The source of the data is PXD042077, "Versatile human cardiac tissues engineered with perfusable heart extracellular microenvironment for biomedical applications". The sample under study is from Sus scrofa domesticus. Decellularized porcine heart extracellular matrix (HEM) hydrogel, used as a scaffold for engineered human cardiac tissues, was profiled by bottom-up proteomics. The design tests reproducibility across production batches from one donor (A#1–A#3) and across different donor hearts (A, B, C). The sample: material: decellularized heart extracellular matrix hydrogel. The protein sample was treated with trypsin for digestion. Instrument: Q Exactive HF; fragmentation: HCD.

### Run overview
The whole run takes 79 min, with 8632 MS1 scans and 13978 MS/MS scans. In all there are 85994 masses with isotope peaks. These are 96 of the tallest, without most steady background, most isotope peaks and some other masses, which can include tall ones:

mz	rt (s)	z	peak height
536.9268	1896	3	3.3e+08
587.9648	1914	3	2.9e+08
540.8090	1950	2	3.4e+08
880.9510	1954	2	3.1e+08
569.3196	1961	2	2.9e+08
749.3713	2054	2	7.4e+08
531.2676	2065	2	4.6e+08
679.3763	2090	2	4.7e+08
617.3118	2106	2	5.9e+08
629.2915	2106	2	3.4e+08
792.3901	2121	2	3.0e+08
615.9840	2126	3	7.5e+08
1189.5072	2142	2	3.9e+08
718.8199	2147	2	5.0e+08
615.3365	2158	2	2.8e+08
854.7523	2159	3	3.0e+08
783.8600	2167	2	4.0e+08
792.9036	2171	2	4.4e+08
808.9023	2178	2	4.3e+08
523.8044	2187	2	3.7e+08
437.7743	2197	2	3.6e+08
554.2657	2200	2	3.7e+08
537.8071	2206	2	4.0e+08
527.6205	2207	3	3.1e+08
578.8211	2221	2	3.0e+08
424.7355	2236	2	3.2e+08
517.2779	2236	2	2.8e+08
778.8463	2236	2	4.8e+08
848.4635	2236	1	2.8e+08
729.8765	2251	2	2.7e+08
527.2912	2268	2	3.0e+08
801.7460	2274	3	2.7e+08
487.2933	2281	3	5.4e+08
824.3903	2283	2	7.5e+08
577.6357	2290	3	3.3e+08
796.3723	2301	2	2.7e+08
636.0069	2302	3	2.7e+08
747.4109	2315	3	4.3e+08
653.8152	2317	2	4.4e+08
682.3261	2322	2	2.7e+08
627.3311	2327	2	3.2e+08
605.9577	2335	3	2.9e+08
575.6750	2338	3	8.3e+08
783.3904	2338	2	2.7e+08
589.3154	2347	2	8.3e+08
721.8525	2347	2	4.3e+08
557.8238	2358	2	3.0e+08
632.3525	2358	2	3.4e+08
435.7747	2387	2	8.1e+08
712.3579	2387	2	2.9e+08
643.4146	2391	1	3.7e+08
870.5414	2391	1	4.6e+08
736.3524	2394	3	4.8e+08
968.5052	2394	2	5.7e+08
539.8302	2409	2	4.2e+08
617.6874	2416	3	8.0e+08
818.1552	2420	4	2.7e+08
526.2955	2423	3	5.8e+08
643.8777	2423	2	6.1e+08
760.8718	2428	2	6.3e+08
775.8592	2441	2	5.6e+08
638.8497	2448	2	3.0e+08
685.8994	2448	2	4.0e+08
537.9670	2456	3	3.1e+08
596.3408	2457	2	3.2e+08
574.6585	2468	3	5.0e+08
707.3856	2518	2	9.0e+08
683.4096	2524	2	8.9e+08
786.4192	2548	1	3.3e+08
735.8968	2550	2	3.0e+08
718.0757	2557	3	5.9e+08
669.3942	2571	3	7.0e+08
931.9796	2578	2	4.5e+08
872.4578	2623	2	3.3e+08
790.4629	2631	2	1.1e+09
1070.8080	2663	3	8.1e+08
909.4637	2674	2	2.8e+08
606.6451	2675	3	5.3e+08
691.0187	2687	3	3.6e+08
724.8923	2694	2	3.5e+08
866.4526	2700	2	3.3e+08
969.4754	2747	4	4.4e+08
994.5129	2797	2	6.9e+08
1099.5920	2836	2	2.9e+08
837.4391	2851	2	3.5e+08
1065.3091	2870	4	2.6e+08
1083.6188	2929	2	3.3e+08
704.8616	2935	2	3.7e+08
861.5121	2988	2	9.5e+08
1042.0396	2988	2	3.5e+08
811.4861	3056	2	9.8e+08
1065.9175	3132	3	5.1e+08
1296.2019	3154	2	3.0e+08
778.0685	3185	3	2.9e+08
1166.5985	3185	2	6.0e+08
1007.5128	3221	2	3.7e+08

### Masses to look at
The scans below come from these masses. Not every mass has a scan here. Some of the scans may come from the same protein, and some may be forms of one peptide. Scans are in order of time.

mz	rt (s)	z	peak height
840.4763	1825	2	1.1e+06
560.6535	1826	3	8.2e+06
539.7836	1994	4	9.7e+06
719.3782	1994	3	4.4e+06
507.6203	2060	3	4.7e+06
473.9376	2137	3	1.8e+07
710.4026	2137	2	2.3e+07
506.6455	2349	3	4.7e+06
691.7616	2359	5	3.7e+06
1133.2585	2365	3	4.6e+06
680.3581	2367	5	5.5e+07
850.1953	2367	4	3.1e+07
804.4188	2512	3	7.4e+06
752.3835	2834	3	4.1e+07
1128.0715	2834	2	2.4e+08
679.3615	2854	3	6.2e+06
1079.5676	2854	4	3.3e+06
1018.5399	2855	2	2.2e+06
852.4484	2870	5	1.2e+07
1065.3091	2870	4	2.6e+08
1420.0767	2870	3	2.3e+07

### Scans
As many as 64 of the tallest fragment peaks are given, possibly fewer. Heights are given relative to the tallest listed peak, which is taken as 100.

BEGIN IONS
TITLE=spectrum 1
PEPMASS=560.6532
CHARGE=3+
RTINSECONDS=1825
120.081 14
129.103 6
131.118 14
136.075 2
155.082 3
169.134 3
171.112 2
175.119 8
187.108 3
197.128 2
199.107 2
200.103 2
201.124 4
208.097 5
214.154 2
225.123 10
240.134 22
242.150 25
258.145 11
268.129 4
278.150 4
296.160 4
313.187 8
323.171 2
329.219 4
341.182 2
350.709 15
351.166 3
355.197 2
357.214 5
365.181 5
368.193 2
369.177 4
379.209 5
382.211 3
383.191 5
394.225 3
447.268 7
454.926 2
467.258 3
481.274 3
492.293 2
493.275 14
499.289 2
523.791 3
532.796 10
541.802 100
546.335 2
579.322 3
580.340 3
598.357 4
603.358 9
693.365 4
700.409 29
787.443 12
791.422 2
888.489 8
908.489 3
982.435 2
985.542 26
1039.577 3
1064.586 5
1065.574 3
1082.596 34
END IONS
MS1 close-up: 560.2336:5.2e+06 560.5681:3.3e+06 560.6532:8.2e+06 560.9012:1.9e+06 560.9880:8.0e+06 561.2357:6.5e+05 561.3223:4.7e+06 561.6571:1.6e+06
Fragment ions: y1 +R = 175.12, y4 +SGK = 447.27, y5 +V = 546.34, y6 +G = 603.36, y7 +P = 700.41, y7++ = 350.71, y8 +S = 787.44, y8++ = 394.23, y9 +T = 888.49, y10 +P = 985.54, y10++ = 493.28, y11 +P = 1082.60, y11++ = 541.80, b2 +LQ = 242.15, b3 +A = 313.19, b5 +SV = 499.29, b6 +V = 598.36, y11-H2O = 1064.59, y11-NH3 = 1065.57, y11-H2O++ = 532.80, b2-NH3 = 225.12, b3-NH3 = 296.16, b4-H2O = 382.21, b4-NH3 = 383.19, b5-H2O = 481.27, b6-H2O = 580.34, a2 = 214.15, internal PG = 155.08, internal VP-CO = 169.13, internal PT-CO = 171.11, internal SV = 187.11, internal VP = 197.13, internal PT = 199.11, internal QA = 200.10, internal ASV-H2O = 240.13, internal ASV = 258.15, internal SPGV = 341.18, internal ASVV = 357.21
Peptide candidates:
* LQASVVPPTSPGVSGKR [99%]
Source protein: Collagen alpha-3(VI) chain (COL6A3, A0A8D0XST9)
Likely also present: FDC[Carbamidomethyl]HHC[Carbamidomethyl]ENSLFGR, 3+, precursor 560.23. Ions: y3 = 379.21, y4 = 492.29, y5 = 579.32, y6 = 693.37, y8 = 982.44

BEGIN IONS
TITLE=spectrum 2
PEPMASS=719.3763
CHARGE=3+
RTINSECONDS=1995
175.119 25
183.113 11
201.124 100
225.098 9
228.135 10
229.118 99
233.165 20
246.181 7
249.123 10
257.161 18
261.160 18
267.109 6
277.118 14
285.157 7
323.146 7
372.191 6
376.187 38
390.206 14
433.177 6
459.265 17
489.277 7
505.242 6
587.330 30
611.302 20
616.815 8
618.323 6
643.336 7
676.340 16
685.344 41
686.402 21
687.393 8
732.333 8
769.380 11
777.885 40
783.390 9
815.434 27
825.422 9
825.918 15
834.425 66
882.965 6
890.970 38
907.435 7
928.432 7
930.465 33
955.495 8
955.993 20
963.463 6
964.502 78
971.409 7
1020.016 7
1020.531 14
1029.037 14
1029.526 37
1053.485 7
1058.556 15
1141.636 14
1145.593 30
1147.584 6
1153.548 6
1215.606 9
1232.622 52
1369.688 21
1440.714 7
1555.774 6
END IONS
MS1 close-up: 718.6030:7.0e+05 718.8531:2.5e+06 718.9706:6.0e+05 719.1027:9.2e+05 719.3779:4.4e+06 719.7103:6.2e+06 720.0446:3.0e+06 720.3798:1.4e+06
Fragment ions: y1 +R = 175.12, y4 +NAV = 459.27, y5 +Q = 587.33, y6 +V = 686.40, y7 +E = 815.43, y8 +D = 930.47, y9 +K = 1058.56, y10 +S = 1145.59, y11 +S = 1232.62, y11++ = 616.82, y12 +H = 1369.69, y12++ = 685.34, y13 +A = 1440.71, y14++ +N = 777.89, y15++ +L = 834.43, y16++ +L = 890.97, y17++ +F = 964.50, y17+++ = 643.34, y18++ +E = 1029.04, b2 +VE = 229.12, b3 +F = 376.19, b4 +L = 489.28, y2-NH3 = 257.16, y11-NH3 = 1215.61, y12-H2O++ = 676.34, y14-NH3++ = 769.38, y15-H2O++ = 825.42, y15-NH3++ = 825.92, y17-H2O++ = 955.50, y17-NH3++ = 955.99, y18-H2O++ = 1020.02, a2 = 201.12, internal HS = 225.10, internal LN = 228.14, internal FL-CO = 233.17, internal EF-CO = 249.12, internal FL = 261.16, internal EF = 277.12, internal NAV = 285.16, internal NAH = 323.15, internal EFL-H2O = 372.19, internal EFL = 390.21
Peptide candidates:
* VEFLLNAHSSKDEVQNAVR [99%]
Source protein: Collagen alpha-3(VI) chain (COL6A3, A0A8D0XST9)

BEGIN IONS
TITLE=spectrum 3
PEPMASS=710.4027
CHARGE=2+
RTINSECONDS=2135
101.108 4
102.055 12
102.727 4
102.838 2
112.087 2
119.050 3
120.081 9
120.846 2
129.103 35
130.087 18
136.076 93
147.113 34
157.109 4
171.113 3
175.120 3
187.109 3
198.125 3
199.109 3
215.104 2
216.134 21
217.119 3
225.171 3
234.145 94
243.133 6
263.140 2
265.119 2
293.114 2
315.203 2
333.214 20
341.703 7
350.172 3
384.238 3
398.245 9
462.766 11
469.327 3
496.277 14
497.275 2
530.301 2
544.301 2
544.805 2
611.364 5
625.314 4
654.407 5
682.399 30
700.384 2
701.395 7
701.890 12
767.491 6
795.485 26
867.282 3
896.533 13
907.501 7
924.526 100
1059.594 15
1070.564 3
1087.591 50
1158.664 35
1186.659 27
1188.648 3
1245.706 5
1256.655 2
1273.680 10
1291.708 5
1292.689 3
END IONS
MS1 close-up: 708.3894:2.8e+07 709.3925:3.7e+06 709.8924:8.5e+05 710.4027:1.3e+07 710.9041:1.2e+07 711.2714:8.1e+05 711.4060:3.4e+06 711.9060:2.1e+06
Fragment ions: y1 +K = 147.11, y2 +S = 234.15, y3 +V = 333.21, y4 +Y = 496.28, y5 +E = 625.31, b3 +RIN = 384.24, b6 +IGG = 611.36, b7 +A = 682.40, b7++ = 341.70, b8 +L = 795.49, b8++ = 398.25, b9 +E = 924.53, b9++ = 462.77, b10 +Y = 1087.59, b10++ = 544.30, b11 +V = 1186.66, b12 +S = 1273.68, y1-H2O = 129.10, y1-NH3 = 130.09, y2-H2O = 216.13, y2-NH3 = 217.12, y3-H2O = 315.20, b9-NH3 = 907.50, b10-NH3 = 1070.56, b12-NH3 = 1256.66, a7 = 654.41, a8 = 767.49, a9 = 896.53, a10 = 1059.59, a11 = 1158.66, parent-H2O++ = 701.40, parent-NH3++ = 701.89, internal IG = 171.11, internal VS = 187.11, internal LE = 243.13, internal YV = 263.14, internal EY-CO = 265.12, internal EY = 293.11, internal YVS = 350.17, immonium K = 101.11, immonium E = 102.06, immonium R-NH3 = 112.09, immonium Y = 136.08, b10++ 13C = 544.81
Peptide candidates:
* RINIGGALEYVSK [99%]
Source protein: Collagen alpha-3(VI) chain (COL6A3, A0A8D0XST9)

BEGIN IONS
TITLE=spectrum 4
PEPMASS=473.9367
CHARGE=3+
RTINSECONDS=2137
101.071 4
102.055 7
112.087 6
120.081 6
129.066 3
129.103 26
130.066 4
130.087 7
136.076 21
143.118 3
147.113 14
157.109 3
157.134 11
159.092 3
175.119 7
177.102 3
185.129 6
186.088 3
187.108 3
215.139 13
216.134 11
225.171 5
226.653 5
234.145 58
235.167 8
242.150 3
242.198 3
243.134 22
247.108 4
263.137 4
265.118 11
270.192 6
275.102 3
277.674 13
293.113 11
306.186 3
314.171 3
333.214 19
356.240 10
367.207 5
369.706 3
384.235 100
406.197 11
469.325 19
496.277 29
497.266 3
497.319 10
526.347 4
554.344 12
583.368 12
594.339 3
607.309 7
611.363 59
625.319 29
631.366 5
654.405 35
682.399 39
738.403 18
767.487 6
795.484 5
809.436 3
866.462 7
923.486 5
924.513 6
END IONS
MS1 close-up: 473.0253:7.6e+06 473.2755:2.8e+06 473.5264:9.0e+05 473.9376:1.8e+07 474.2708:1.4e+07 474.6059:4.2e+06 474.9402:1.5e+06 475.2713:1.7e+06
The same neutral mass as scan 3, at another charge and at about the same time. Shared peaks include scan 3's b6, b7, b8, y1, y2, y3, y4 and y5.
Fragment ions: y1 +K = 147.11, y2 +S = 234.15, y3 +V = 333.21, y4 +Y = 496.28, y5 +E = 625.32, y6 +L = 738.40, y6++ = 369.71, y7 +A = 809.44, y8 +G = 866.46, y9 +G = 923.49, b2 +RI = 270.19, b3 +N = 384.24, b4 +I = 497.32, b5 +G = 554.34, b5++ = 277.67, b6 +G = 611.36, b6++ = 306.19, b7 +A = 682.40, b8 +L = 795.48, y1-H2O = 129.10, y1-NH3 = 130.09, y2-H2O = 216.13, y5-H2O = 607.31, b3-NH3 = 367.21, b6-NH3 = 594.34, a2 = 242.20, a3 = 356.24, a4 = 469.33, a5 = 526.35, a6 = 583.37, a7 = 654.41, a8 = 767.49, internal GA-CO = 101.07, internal GA = 129.07, internal AL-CO = 157.13, internal AL = 185.13, internal GGA = 186.09, internal VS = 187.11, internal LE-CO = 215.14, internal GAL = 242.15, internal LE = 243.13, internal YV = 263.14, internal EY-CO = 265.12, internal EY-H2O = 275.10, internal EY = 293.11, internal ALE = 314.17, internal LEY = 406.20, immonium E = 102.06, immonium R-NH3 = 112.09, immonium Y = 136.08
Peptide candidates:
* RINIGGALEYVSK [99%]
Source protein: Collagen alpha-3(VI) chain (COL6A3, A0A8D0XST9)

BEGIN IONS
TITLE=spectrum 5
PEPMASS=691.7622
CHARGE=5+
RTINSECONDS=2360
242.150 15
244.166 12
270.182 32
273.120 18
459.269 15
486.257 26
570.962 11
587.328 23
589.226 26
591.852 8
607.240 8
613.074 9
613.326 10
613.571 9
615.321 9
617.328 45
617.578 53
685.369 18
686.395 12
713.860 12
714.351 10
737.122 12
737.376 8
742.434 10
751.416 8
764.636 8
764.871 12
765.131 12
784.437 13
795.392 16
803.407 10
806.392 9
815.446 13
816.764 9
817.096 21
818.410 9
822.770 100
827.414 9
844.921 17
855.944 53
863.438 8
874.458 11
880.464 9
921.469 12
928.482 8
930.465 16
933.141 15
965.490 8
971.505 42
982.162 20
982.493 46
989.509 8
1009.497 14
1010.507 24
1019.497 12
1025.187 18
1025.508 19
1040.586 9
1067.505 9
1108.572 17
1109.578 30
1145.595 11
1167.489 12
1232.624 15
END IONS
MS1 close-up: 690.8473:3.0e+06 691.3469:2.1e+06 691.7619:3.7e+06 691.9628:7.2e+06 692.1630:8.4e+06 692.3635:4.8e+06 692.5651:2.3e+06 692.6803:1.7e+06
Compared with scan 2, this peptide measures about 1298.67 Da heavier. Shared peaks include scan 2's y4, y5, y6, y7, y8, y10 and y11.
Fragment ions: y4 = 459.27, y5 +Q = 587.33, y6 +V = 686.40, y7 +E = 815.45, y8 +D = 930.47, y10 +SK = 1145.60, y11 +S = 1232.62, y12++ +H[Carbamidomethyl] = 713.86, y14++ +NA = 806.39, y16+++ +LL = 613.33, y21+++ = 822.77, y24+++ +SED = 933.14, y25+++ +F = 982.16, b3 +VAV = 270.18, b8 = 874.46, b9 +D = 989.51, y25+++ 13C = 982.49
Peptide candidates:
* VAVIQFSEDPRVEFLLNAH[Carbamidomethyl]SSKDEVQNAVR [90%]
Source protein: Collagen alpha-3(VI) chain (COL6A3, A0A8D0XST9)

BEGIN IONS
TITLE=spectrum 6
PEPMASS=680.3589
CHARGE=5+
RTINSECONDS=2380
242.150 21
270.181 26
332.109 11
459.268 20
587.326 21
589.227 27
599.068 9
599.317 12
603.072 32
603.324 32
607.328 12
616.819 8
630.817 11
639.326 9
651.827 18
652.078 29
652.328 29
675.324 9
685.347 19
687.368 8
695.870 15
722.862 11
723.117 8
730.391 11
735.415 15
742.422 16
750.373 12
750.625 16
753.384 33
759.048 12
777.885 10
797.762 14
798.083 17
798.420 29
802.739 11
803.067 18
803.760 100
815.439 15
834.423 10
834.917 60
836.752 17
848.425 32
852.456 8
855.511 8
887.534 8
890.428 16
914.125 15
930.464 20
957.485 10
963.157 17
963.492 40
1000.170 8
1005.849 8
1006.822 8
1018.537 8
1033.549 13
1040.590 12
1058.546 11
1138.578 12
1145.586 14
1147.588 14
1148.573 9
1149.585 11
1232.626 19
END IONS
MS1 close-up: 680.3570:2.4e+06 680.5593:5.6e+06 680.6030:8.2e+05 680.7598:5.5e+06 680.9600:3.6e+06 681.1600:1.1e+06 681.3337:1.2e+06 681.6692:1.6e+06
Against scan 5, the neutral mass is about 57.02 Da lighter. Recurring here: that scan's b3, y4, y5, y7, y8, y10 and y11. Shifted by that mass, divided by the ion's charge: that scan's y12++ to 685.35, y14++ to 777.89, y21+++ to 803.76, y24+++ to 914.13, y25+++ to 963.16.
Fragment ions: y4 = 459.27, y5 +Q = 587.33, y7 +EV = 815.44, y8 +D = 930.46, y9 +K = 1058.55, y10 +S = 1145.59, y11 +S = 1232.63, y11++ = 616.82, y12++ +H = 685.35, y14++ +NA = 777.89, y15++ +L = 834.42, y21+++ = 803.76, y24+++ +SED = 914.13, y25+++ +F = 963.16, y26+++ +Q = 1005.85, b3 +VAV = 270.18, y7-NH3 = 798.42, internal SED = 332.11, internal PRVEFL = 742.42, y25+++ 13C = 963.49
Peptide candidates:
* VAVIQFSEDPRVEFLLNAHSSKDEVQNAVR [99%]
Source protein: Collagen alpha-3(VI) chain (COL6A3, A0A8D0XST9)

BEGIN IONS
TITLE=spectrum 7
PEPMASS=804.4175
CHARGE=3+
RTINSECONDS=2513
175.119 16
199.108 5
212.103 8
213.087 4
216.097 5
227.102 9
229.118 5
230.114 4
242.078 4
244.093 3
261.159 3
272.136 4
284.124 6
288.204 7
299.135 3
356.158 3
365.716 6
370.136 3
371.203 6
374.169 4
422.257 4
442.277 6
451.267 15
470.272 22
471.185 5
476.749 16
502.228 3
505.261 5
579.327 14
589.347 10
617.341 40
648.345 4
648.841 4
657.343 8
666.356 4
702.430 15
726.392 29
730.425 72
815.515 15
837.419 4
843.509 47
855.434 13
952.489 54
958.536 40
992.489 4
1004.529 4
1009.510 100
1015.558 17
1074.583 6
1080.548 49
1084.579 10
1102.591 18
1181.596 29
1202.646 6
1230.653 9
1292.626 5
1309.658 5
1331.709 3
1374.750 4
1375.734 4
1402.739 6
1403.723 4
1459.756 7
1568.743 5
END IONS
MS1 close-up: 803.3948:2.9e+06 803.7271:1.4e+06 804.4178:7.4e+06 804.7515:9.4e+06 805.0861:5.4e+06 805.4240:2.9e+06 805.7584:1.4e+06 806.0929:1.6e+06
Fragment ions: y1 +R = 175.12, y2 +I = 288.20, y3 +Y = 451.27, y4 +Q = 579.33, y5 +F = 726.39, y6 +E = 855.43, y7 +P = 952.49, y7++ = 476.75, y8 +G = 1009.51, y8++ = 505.26, y9 +A = 1080.55, y10 +T = 1181.60, y11 +Q = 1309.66, y14 +DGS = 1568.74, b2 +RD = 272.14, b3 +V = 371.20, b4 +V = 470.27, b5 +F = 617.34, b6 +L = 730.43, b6++ = 365.72, b7 +I = 843.51, b7++ = 422.26, b8 +D = 958.54, b9 +G = 1015.56, b10 +S = 1102.59, b11 +Q = 1230.65, b12++ +T = 666.36, b13 +A = 1402.74, b14 +G = 1459.76, y6-H2O = 837.42, y8-NH3 = 992.49, y11-NH3 = 1292.63, b10-H2O = 1084.58, b12-H2O++ = 657.34, a4 = 442.28, a5 = 589.35, a6 = 702.43, a7 = 815.52, a11 = 1202.65, internal PE-CO = 199.11, internal QT-H2O = 212.10, internal SQ = 216.10, internal PE = 227.10, internal ID = 229.12, internal QT = 230.11, internal FL = 261.16, internal GPE = 284.12, internal PEF-H2O = 356.16, internal PEF = 374.17, internal PEFQ = 502.23
Peptide candidates:
* RDVVFLIDGSQTAGPEFQYIR [99%]
Source protein: Collagen alpha-3(VI) chain (COL6A3, A0A8D0XST9)

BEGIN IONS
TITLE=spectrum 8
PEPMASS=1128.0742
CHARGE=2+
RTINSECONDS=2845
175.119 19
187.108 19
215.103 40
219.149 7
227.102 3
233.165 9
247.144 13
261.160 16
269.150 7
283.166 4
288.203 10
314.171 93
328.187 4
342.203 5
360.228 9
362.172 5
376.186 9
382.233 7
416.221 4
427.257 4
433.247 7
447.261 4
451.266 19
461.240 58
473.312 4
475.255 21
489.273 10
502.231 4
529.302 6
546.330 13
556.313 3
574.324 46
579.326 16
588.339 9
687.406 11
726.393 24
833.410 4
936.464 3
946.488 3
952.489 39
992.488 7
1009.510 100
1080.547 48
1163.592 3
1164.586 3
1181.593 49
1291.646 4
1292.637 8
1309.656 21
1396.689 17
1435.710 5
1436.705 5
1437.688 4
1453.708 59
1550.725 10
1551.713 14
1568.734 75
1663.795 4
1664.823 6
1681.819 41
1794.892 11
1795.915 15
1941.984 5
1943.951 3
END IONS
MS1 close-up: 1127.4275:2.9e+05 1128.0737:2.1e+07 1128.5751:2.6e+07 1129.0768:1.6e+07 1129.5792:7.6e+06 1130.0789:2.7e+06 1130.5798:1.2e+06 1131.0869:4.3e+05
Compared with scan 7, this peptide measures about 156.10 Da lighter. Shared peaks include scan 7's y4, y5, y7, y8, y9, y10, y11 and y14. Moved by the same mass: that scan's b3 to 215.10 (b2 here), b4 to 314.17 (b3 here), b5 to 461.24 (b4 here), b6 to 574.32 (b5 here), b7 to 687.41 (b6 here).
Fragment ions: y1 +R = 175.12, y2 +I = 288.20, y3 +Y = 451.27, y4 +Q = 579.33, y5 +F = 726.39, y7 +PE = 952.49, y8 +G = 1009.51, y9 +A = 1080.55, y10 +T = 1181.59, y11 +Q = 1309.66, y12 +S = 1396.69, y13 +G = 1453.71, y14 +D = 1568.73, y15 +I = 1681.82, y16 +L = 1794.89, y17 +F = 1941.98, b2 +DV = 215.10, b3 +V = 314.17, b4 +F = 461.24, b5 +L = 574.32, b6 +I = 687.41, b9 +DGS = 946.49, y8-NH3 = 992.49, y10-H2O = 1163.59, y11-H2O = 1291.65, y11-NH3 = 1292.64, y13-H2O = 1435.71, y14-H2O = 1550.73, y14-NH3 = 1551.71, y15-H2O = 1663.80, b5-H2O = 556.31, a2 = 187.11, a4 = 433.25, a5 = 546.33, internal VF-CO = 219.15, internal PE = 227.10, internal FL-CO = 233.17, internal VF = 247.14, internal FL = 261.16, internal LID = 342.20, internal VFL = 360.23, internal VFLI = 473.31, internal FLID = 489.27, internal PEFQ = 502.23, y10-H2O 13C = 1164.59, y13-H2O 13C = 1436.71
Peptide candidates:
* DVVFLIDGSQTAGPEFQYIR [99%]
Source protein: Collagen alpha-3(VI) chain (COL6A3, A0A8D0XST9)

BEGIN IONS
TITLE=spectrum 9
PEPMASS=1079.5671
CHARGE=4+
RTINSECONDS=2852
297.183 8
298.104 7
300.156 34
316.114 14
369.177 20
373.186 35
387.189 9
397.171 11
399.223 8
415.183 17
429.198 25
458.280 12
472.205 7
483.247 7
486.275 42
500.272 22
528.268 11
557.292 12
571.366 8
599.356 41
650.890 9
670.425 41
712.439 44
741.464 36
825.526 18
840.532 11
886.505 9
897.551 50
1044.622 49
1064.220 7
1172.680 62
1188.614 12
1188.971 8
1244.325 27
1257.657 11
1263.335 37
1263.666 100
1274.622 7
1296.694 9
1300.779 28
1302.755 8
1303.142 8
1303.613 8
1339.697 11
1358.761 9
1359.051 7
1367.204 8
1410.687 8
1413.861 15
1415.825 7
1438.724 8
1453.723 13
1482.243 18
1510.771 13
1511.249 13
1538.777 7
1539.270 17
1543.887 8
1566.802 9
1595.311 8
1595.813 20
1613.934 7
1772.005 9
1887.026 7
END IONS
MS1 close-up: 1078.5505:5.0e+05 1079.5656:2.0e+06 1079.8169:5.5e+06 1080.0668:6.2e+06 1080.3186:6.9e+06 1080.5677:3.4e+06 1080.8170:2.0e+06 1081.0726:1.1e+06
Fragment ions: y6 = 670.43, y7 +A = 741.46, y8 +V = 840.53, y9 +G = 897.55, y10 +F = 1044.62, y11 +Q = 1172.68, y12 +K = 1300.78, y12++ = 650.89, y13 +L = 1413.86, y15 +AE = 1613.93, y17 +SA = 1772.01, y17++ = 886.51, y18 +D = 1887.03, y28++ = 1453.72, y30++ +LI = 1566.80, y35+++ = 1244.33, b2 +[Carbamidomethyl]-IE = 300.16, b3 +E = 429.20, internal EEG-H2O = 298.10, internal EEG = 316.11, internal PQF = 373.19, internal EEGV = 415.18, internal PQFL = 486.28, internal PQFLI = 599.36, internal PQFLIL = 712.44
Peptide candidates:
* [Carbamidomethyl]-IEEGVPQFLILISSGKSDDEVDDSAAELKQFGVAPLTIAR [25%]
Source protein: Collagen alpha-3(VI) chain (COL6A3, A0A8D0XST9), if the peptide is right

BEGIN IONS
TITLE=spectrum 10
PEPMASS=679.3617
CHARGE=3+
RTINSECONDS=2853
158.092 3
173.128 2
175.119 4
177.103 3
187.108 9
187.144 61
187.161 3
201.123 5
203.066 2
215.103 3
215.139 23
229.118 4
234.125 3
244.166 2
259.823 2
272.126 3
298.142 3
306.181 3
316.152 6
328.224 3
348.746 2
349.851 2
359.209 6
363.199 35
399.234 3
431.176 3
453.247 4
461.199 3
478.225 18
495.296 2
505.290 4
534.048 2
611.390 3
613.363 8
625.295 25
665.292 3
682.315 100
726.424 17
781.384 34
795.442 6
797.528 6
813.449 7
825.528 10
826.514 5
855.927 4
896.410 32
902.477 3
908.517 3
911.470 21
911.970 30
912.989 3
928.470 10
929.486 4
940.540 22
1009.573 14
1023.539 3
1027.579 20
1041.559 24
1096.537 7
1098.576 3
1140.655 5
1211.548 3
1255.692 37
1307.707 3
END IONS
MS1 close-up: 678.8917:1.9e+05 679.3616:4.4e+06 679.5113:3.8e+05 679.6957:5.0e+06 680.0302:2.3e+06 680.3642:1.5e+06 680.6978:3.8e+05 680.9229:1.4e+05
Fragment ions: y1 +R = 175.12, y3 +TS = 363.20, y4 +D = 478.23, y5 +F = 625.30, y6 +G = 682.32, y7 +V = 781.38, y8 +D = 896.41, y10 +SL = 1096.54, y11 +D = 1211.55, y16++ = 911.47, b2 +TL = 215.14, b3 +I = 328.22, b5 +ER = 613.36, b8 +LVD = 940.54, b9 +S = 1027.58, b10 +L = 1140.66, b11 +D = 1255.69, y1-NH3 = 158.09, y4-NH3 = 461.20, y6-NH3 = 665.29, b9-H2O = 1009.57, b9-H2O++ = 505.29, a2 = 187.14, internal SL-CO = 173.13, internal VD-CO = 187.11, internal SL = 201.12, internal DS = 203.07, internal VD = 215.10, internal LD = 229.12, internal DVG = 272.13, internal DSL-H2O = 298.14, internal DSL = 316.15, internal IER = 399.23, internal DSLD = 431.18, y16++ 13C = 911.97
Peptide candidates:
* TLIERLVDSLDVGFDTSR [99%]
Source protein: Collagen alpha-3(VI) chain (COL6A3, A0A8D0XST9)

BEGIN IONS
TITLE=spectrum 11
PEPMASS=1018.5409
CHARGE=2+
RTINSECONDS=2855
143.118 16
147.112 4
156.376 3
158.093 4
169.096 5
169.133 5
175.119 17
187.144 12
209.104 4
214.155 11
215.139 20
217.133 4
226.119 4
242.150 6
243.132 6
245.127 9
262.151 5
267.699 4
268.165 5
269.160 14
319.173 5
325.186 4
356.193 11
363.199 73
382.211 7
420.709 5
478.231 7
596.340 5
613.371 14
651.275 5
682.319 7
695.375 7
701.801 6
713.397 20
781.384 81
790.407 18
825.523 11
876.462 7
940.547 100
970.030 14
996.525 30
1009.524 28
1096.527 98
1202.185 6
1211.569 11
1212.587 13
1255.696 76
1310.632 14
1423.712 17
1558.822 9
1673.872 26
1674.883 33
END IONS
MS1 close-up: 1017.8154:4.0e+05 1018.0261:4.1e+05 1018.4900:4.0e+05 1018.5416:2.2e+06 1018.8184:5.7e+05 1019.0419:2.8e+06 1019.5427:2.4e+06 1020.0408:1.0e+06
Same neutral mass as scan 10, at another charge and at about the same time. Recurring here: scan 10's b11, y1, y3, y4, y6, y7, y10 and y11.
Fragment ions: y1 +R = 175.12, y2 +S = 262.15, y3 +T = 363.20, y4 +D = 478.23, y6 +GF = 682.32, y7 +V = 781.38, y10 +SLD = 1096.53, y11 +D = 1211.57, y12 +V = 1310.63, y13 +L = 1423.71, y14++ +R = 790.41, b2 +TL = 215.14, b5 +IER = 613.37, b7 +LV = 825.52, b8 +D = 940.55, b11 +SLD = 1255.70, b14 +VGF = 1558.82, b15 +D = 1673.87, y1-NH3 = 158.09, y2-NH3 = 245.13, b5-NH3 = 596.34, a2 = 187.14, parent-H2O++ = 1009.52, internal IE = 243.13, b15 13C = 1674.88
Peptide candidates:
* TLIERLVDSLDVGFDTSR [99%]
Source protein: Collagen alpha-3(VI) chain (COL6A3, A0A8D0XST9)

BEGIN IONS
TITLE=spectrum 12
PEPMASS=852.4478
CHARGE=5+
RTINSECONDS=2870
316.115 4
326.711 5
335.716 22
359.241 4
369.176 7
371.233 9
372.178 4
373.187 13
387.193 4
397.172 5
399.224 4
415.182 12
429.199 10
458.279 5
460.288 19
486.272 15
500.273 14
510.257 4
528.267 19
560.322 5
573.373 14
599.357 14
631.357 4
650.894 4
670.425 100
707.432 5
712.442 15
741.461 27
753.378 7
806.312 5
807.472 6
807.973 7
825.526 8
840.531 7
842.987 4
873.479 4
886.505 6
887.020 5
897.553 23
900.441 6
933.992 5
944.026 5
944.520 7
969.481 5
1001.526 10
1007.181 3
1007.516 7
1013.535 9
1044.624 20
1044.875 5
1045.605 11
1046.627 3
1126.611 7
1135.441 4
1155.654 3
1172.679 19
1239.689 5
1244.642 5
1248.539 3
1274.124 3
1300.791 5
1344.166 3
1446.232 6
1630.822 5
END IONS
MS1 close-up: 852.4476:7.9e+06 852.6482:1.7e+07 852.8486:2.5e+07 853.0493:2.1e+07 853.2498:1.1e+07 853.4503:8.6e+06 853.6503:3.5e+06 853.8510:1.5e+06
Fragment ions: y3 +IAR = 359.24, y4 +T = 460.29, y5 +L = 573.37, y6 +P = 670.43, y6++ = 335.72, y7 +A = 741.46, y7++ = 371.23, y8 +V = 840.53, y9 +G = 897.55, y10 +F = 1044.62, y11 +Q = 1172.68, y12 +K = 1300.79, y12++ = 650.89, y13++ +L = 707.43, y15++ +AE = 807.47, y16++ +A = 842.99, y17++ +S = 886.51, y18++ +D = 944.03, y19++ +D = 1001.53, y24++ = 1274.12, y28+++ = 969.48, y29+++ +I = 1007.18, y30+++ +L = 1044.88, b3 +IEE = 372.18, b4 +G = 429.20, b5 +V = 528.27, b7 +PQ = 753.38, b8 +F = 900.44, b9 +L = 1013.54, b10 +I = 1126.61, b11 +L = 1239.69, y6-H2O++ = 326.71, y11-NH3 = 1155.65, b5-H2O = 510.26, a5 = 500.27, internal EEG = 316.12, internal PQF = 373.19, internal EEGV = 415.18, internal PQFL = 486.27, internal PQFLI = 599.36, internal PQFLIL = 712.44, y15++ 13C = 807.97, y18++ 13C = 944.52, y29+++ 13C = 1007.52
Peptide candidates:
* IEEGVPQFLILISSGKSDDEVDDSAAELKQFGVAPLTIAR [99%]
Source protein: Collagen alpha-3(VI) chain (COL6A3, A0A8D0XST9)

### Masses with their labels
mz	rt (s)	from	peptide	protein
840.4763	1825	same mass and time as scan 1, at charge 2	LQASVVPPTSPGVSGKR	COL6A3
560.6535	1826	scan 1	LQASVVPPTSPGVSGKR	COL6A3
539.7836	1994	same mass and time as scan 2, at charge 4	VEFLLNAHSSKDEVQNAVR	COL6A3
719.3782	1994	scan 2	VEFLLNAHSSKDEVQNAVR	COL6A3
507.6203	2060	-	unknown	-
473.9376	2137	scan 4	RINIGGALEYVSK	COL6A3
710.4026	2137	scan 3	RINIGGALEYVSK	COL6A3
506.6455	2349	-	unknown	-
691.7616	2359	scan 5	VAVIQFSEDPRVEFLLNAH[Carbamidomethyl]SSKDEVQNAVR	COL6A3
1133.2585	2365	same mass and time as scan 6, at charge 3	VAVIQFSEDPRVEFLLNAHSSKDEVQNAVR	COL6A3
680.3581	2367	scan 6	VAVIQFSEDPRVEFLLNAHSSKDEVQNAVR	COL6A3
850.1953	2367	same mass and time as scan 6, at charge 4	VAVIQFSEDPRVEFLLNAHSSKDEVQNAVR	COL6A3
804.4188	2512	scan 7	RDVVFLIDGSQTAGPEFQYIR	COL6A3
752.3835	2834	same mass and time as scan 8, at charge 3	DVVFLIDGSQTAGPEFQYIR	COL6A3
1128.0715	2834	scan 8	DVVFLIDGSQTAGPEFQYIR	COL6A3
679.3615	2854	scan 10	TLIERLVDSLDVGFDTSR	COL6A3
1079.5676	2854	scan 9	[Carbamidomethyl]-IEEGVPQFLILISSGKSDDEVDDSAAELKQFGVAPLTIAR (only a guess)	COL6A3, if the peptide is right
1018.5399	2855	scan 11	TLIERLVDSLDVGFDTSR	COL6A3
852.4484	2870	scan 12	IEEGVPQFLILISSGKSDDEVDDSAAELKQFGVAPLTIAR	COL6A3
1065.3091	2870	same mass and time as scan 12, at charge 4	IEEGVPQFLILISSGKSDDEVDDSAAELKQFGVAPLTIAR	COL6A3
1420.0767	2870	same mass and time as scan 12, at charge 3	IEEGVPQFLILISSGKSDDEVDDSAAELKQFGVAPLTIAR	COL6A3

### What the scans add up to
- Scans 1, 2, 3, 4, 5, 6, 7, 8, 10, 11 and 12: 8 peptides of Collagen alpha-3(VI) chain (COL6A3, A0A8D0XST9). These scans cover residues 1215-1299, 1308-1320 and 1331-1370 of its 3191 residues. Scan 9 may belong here too.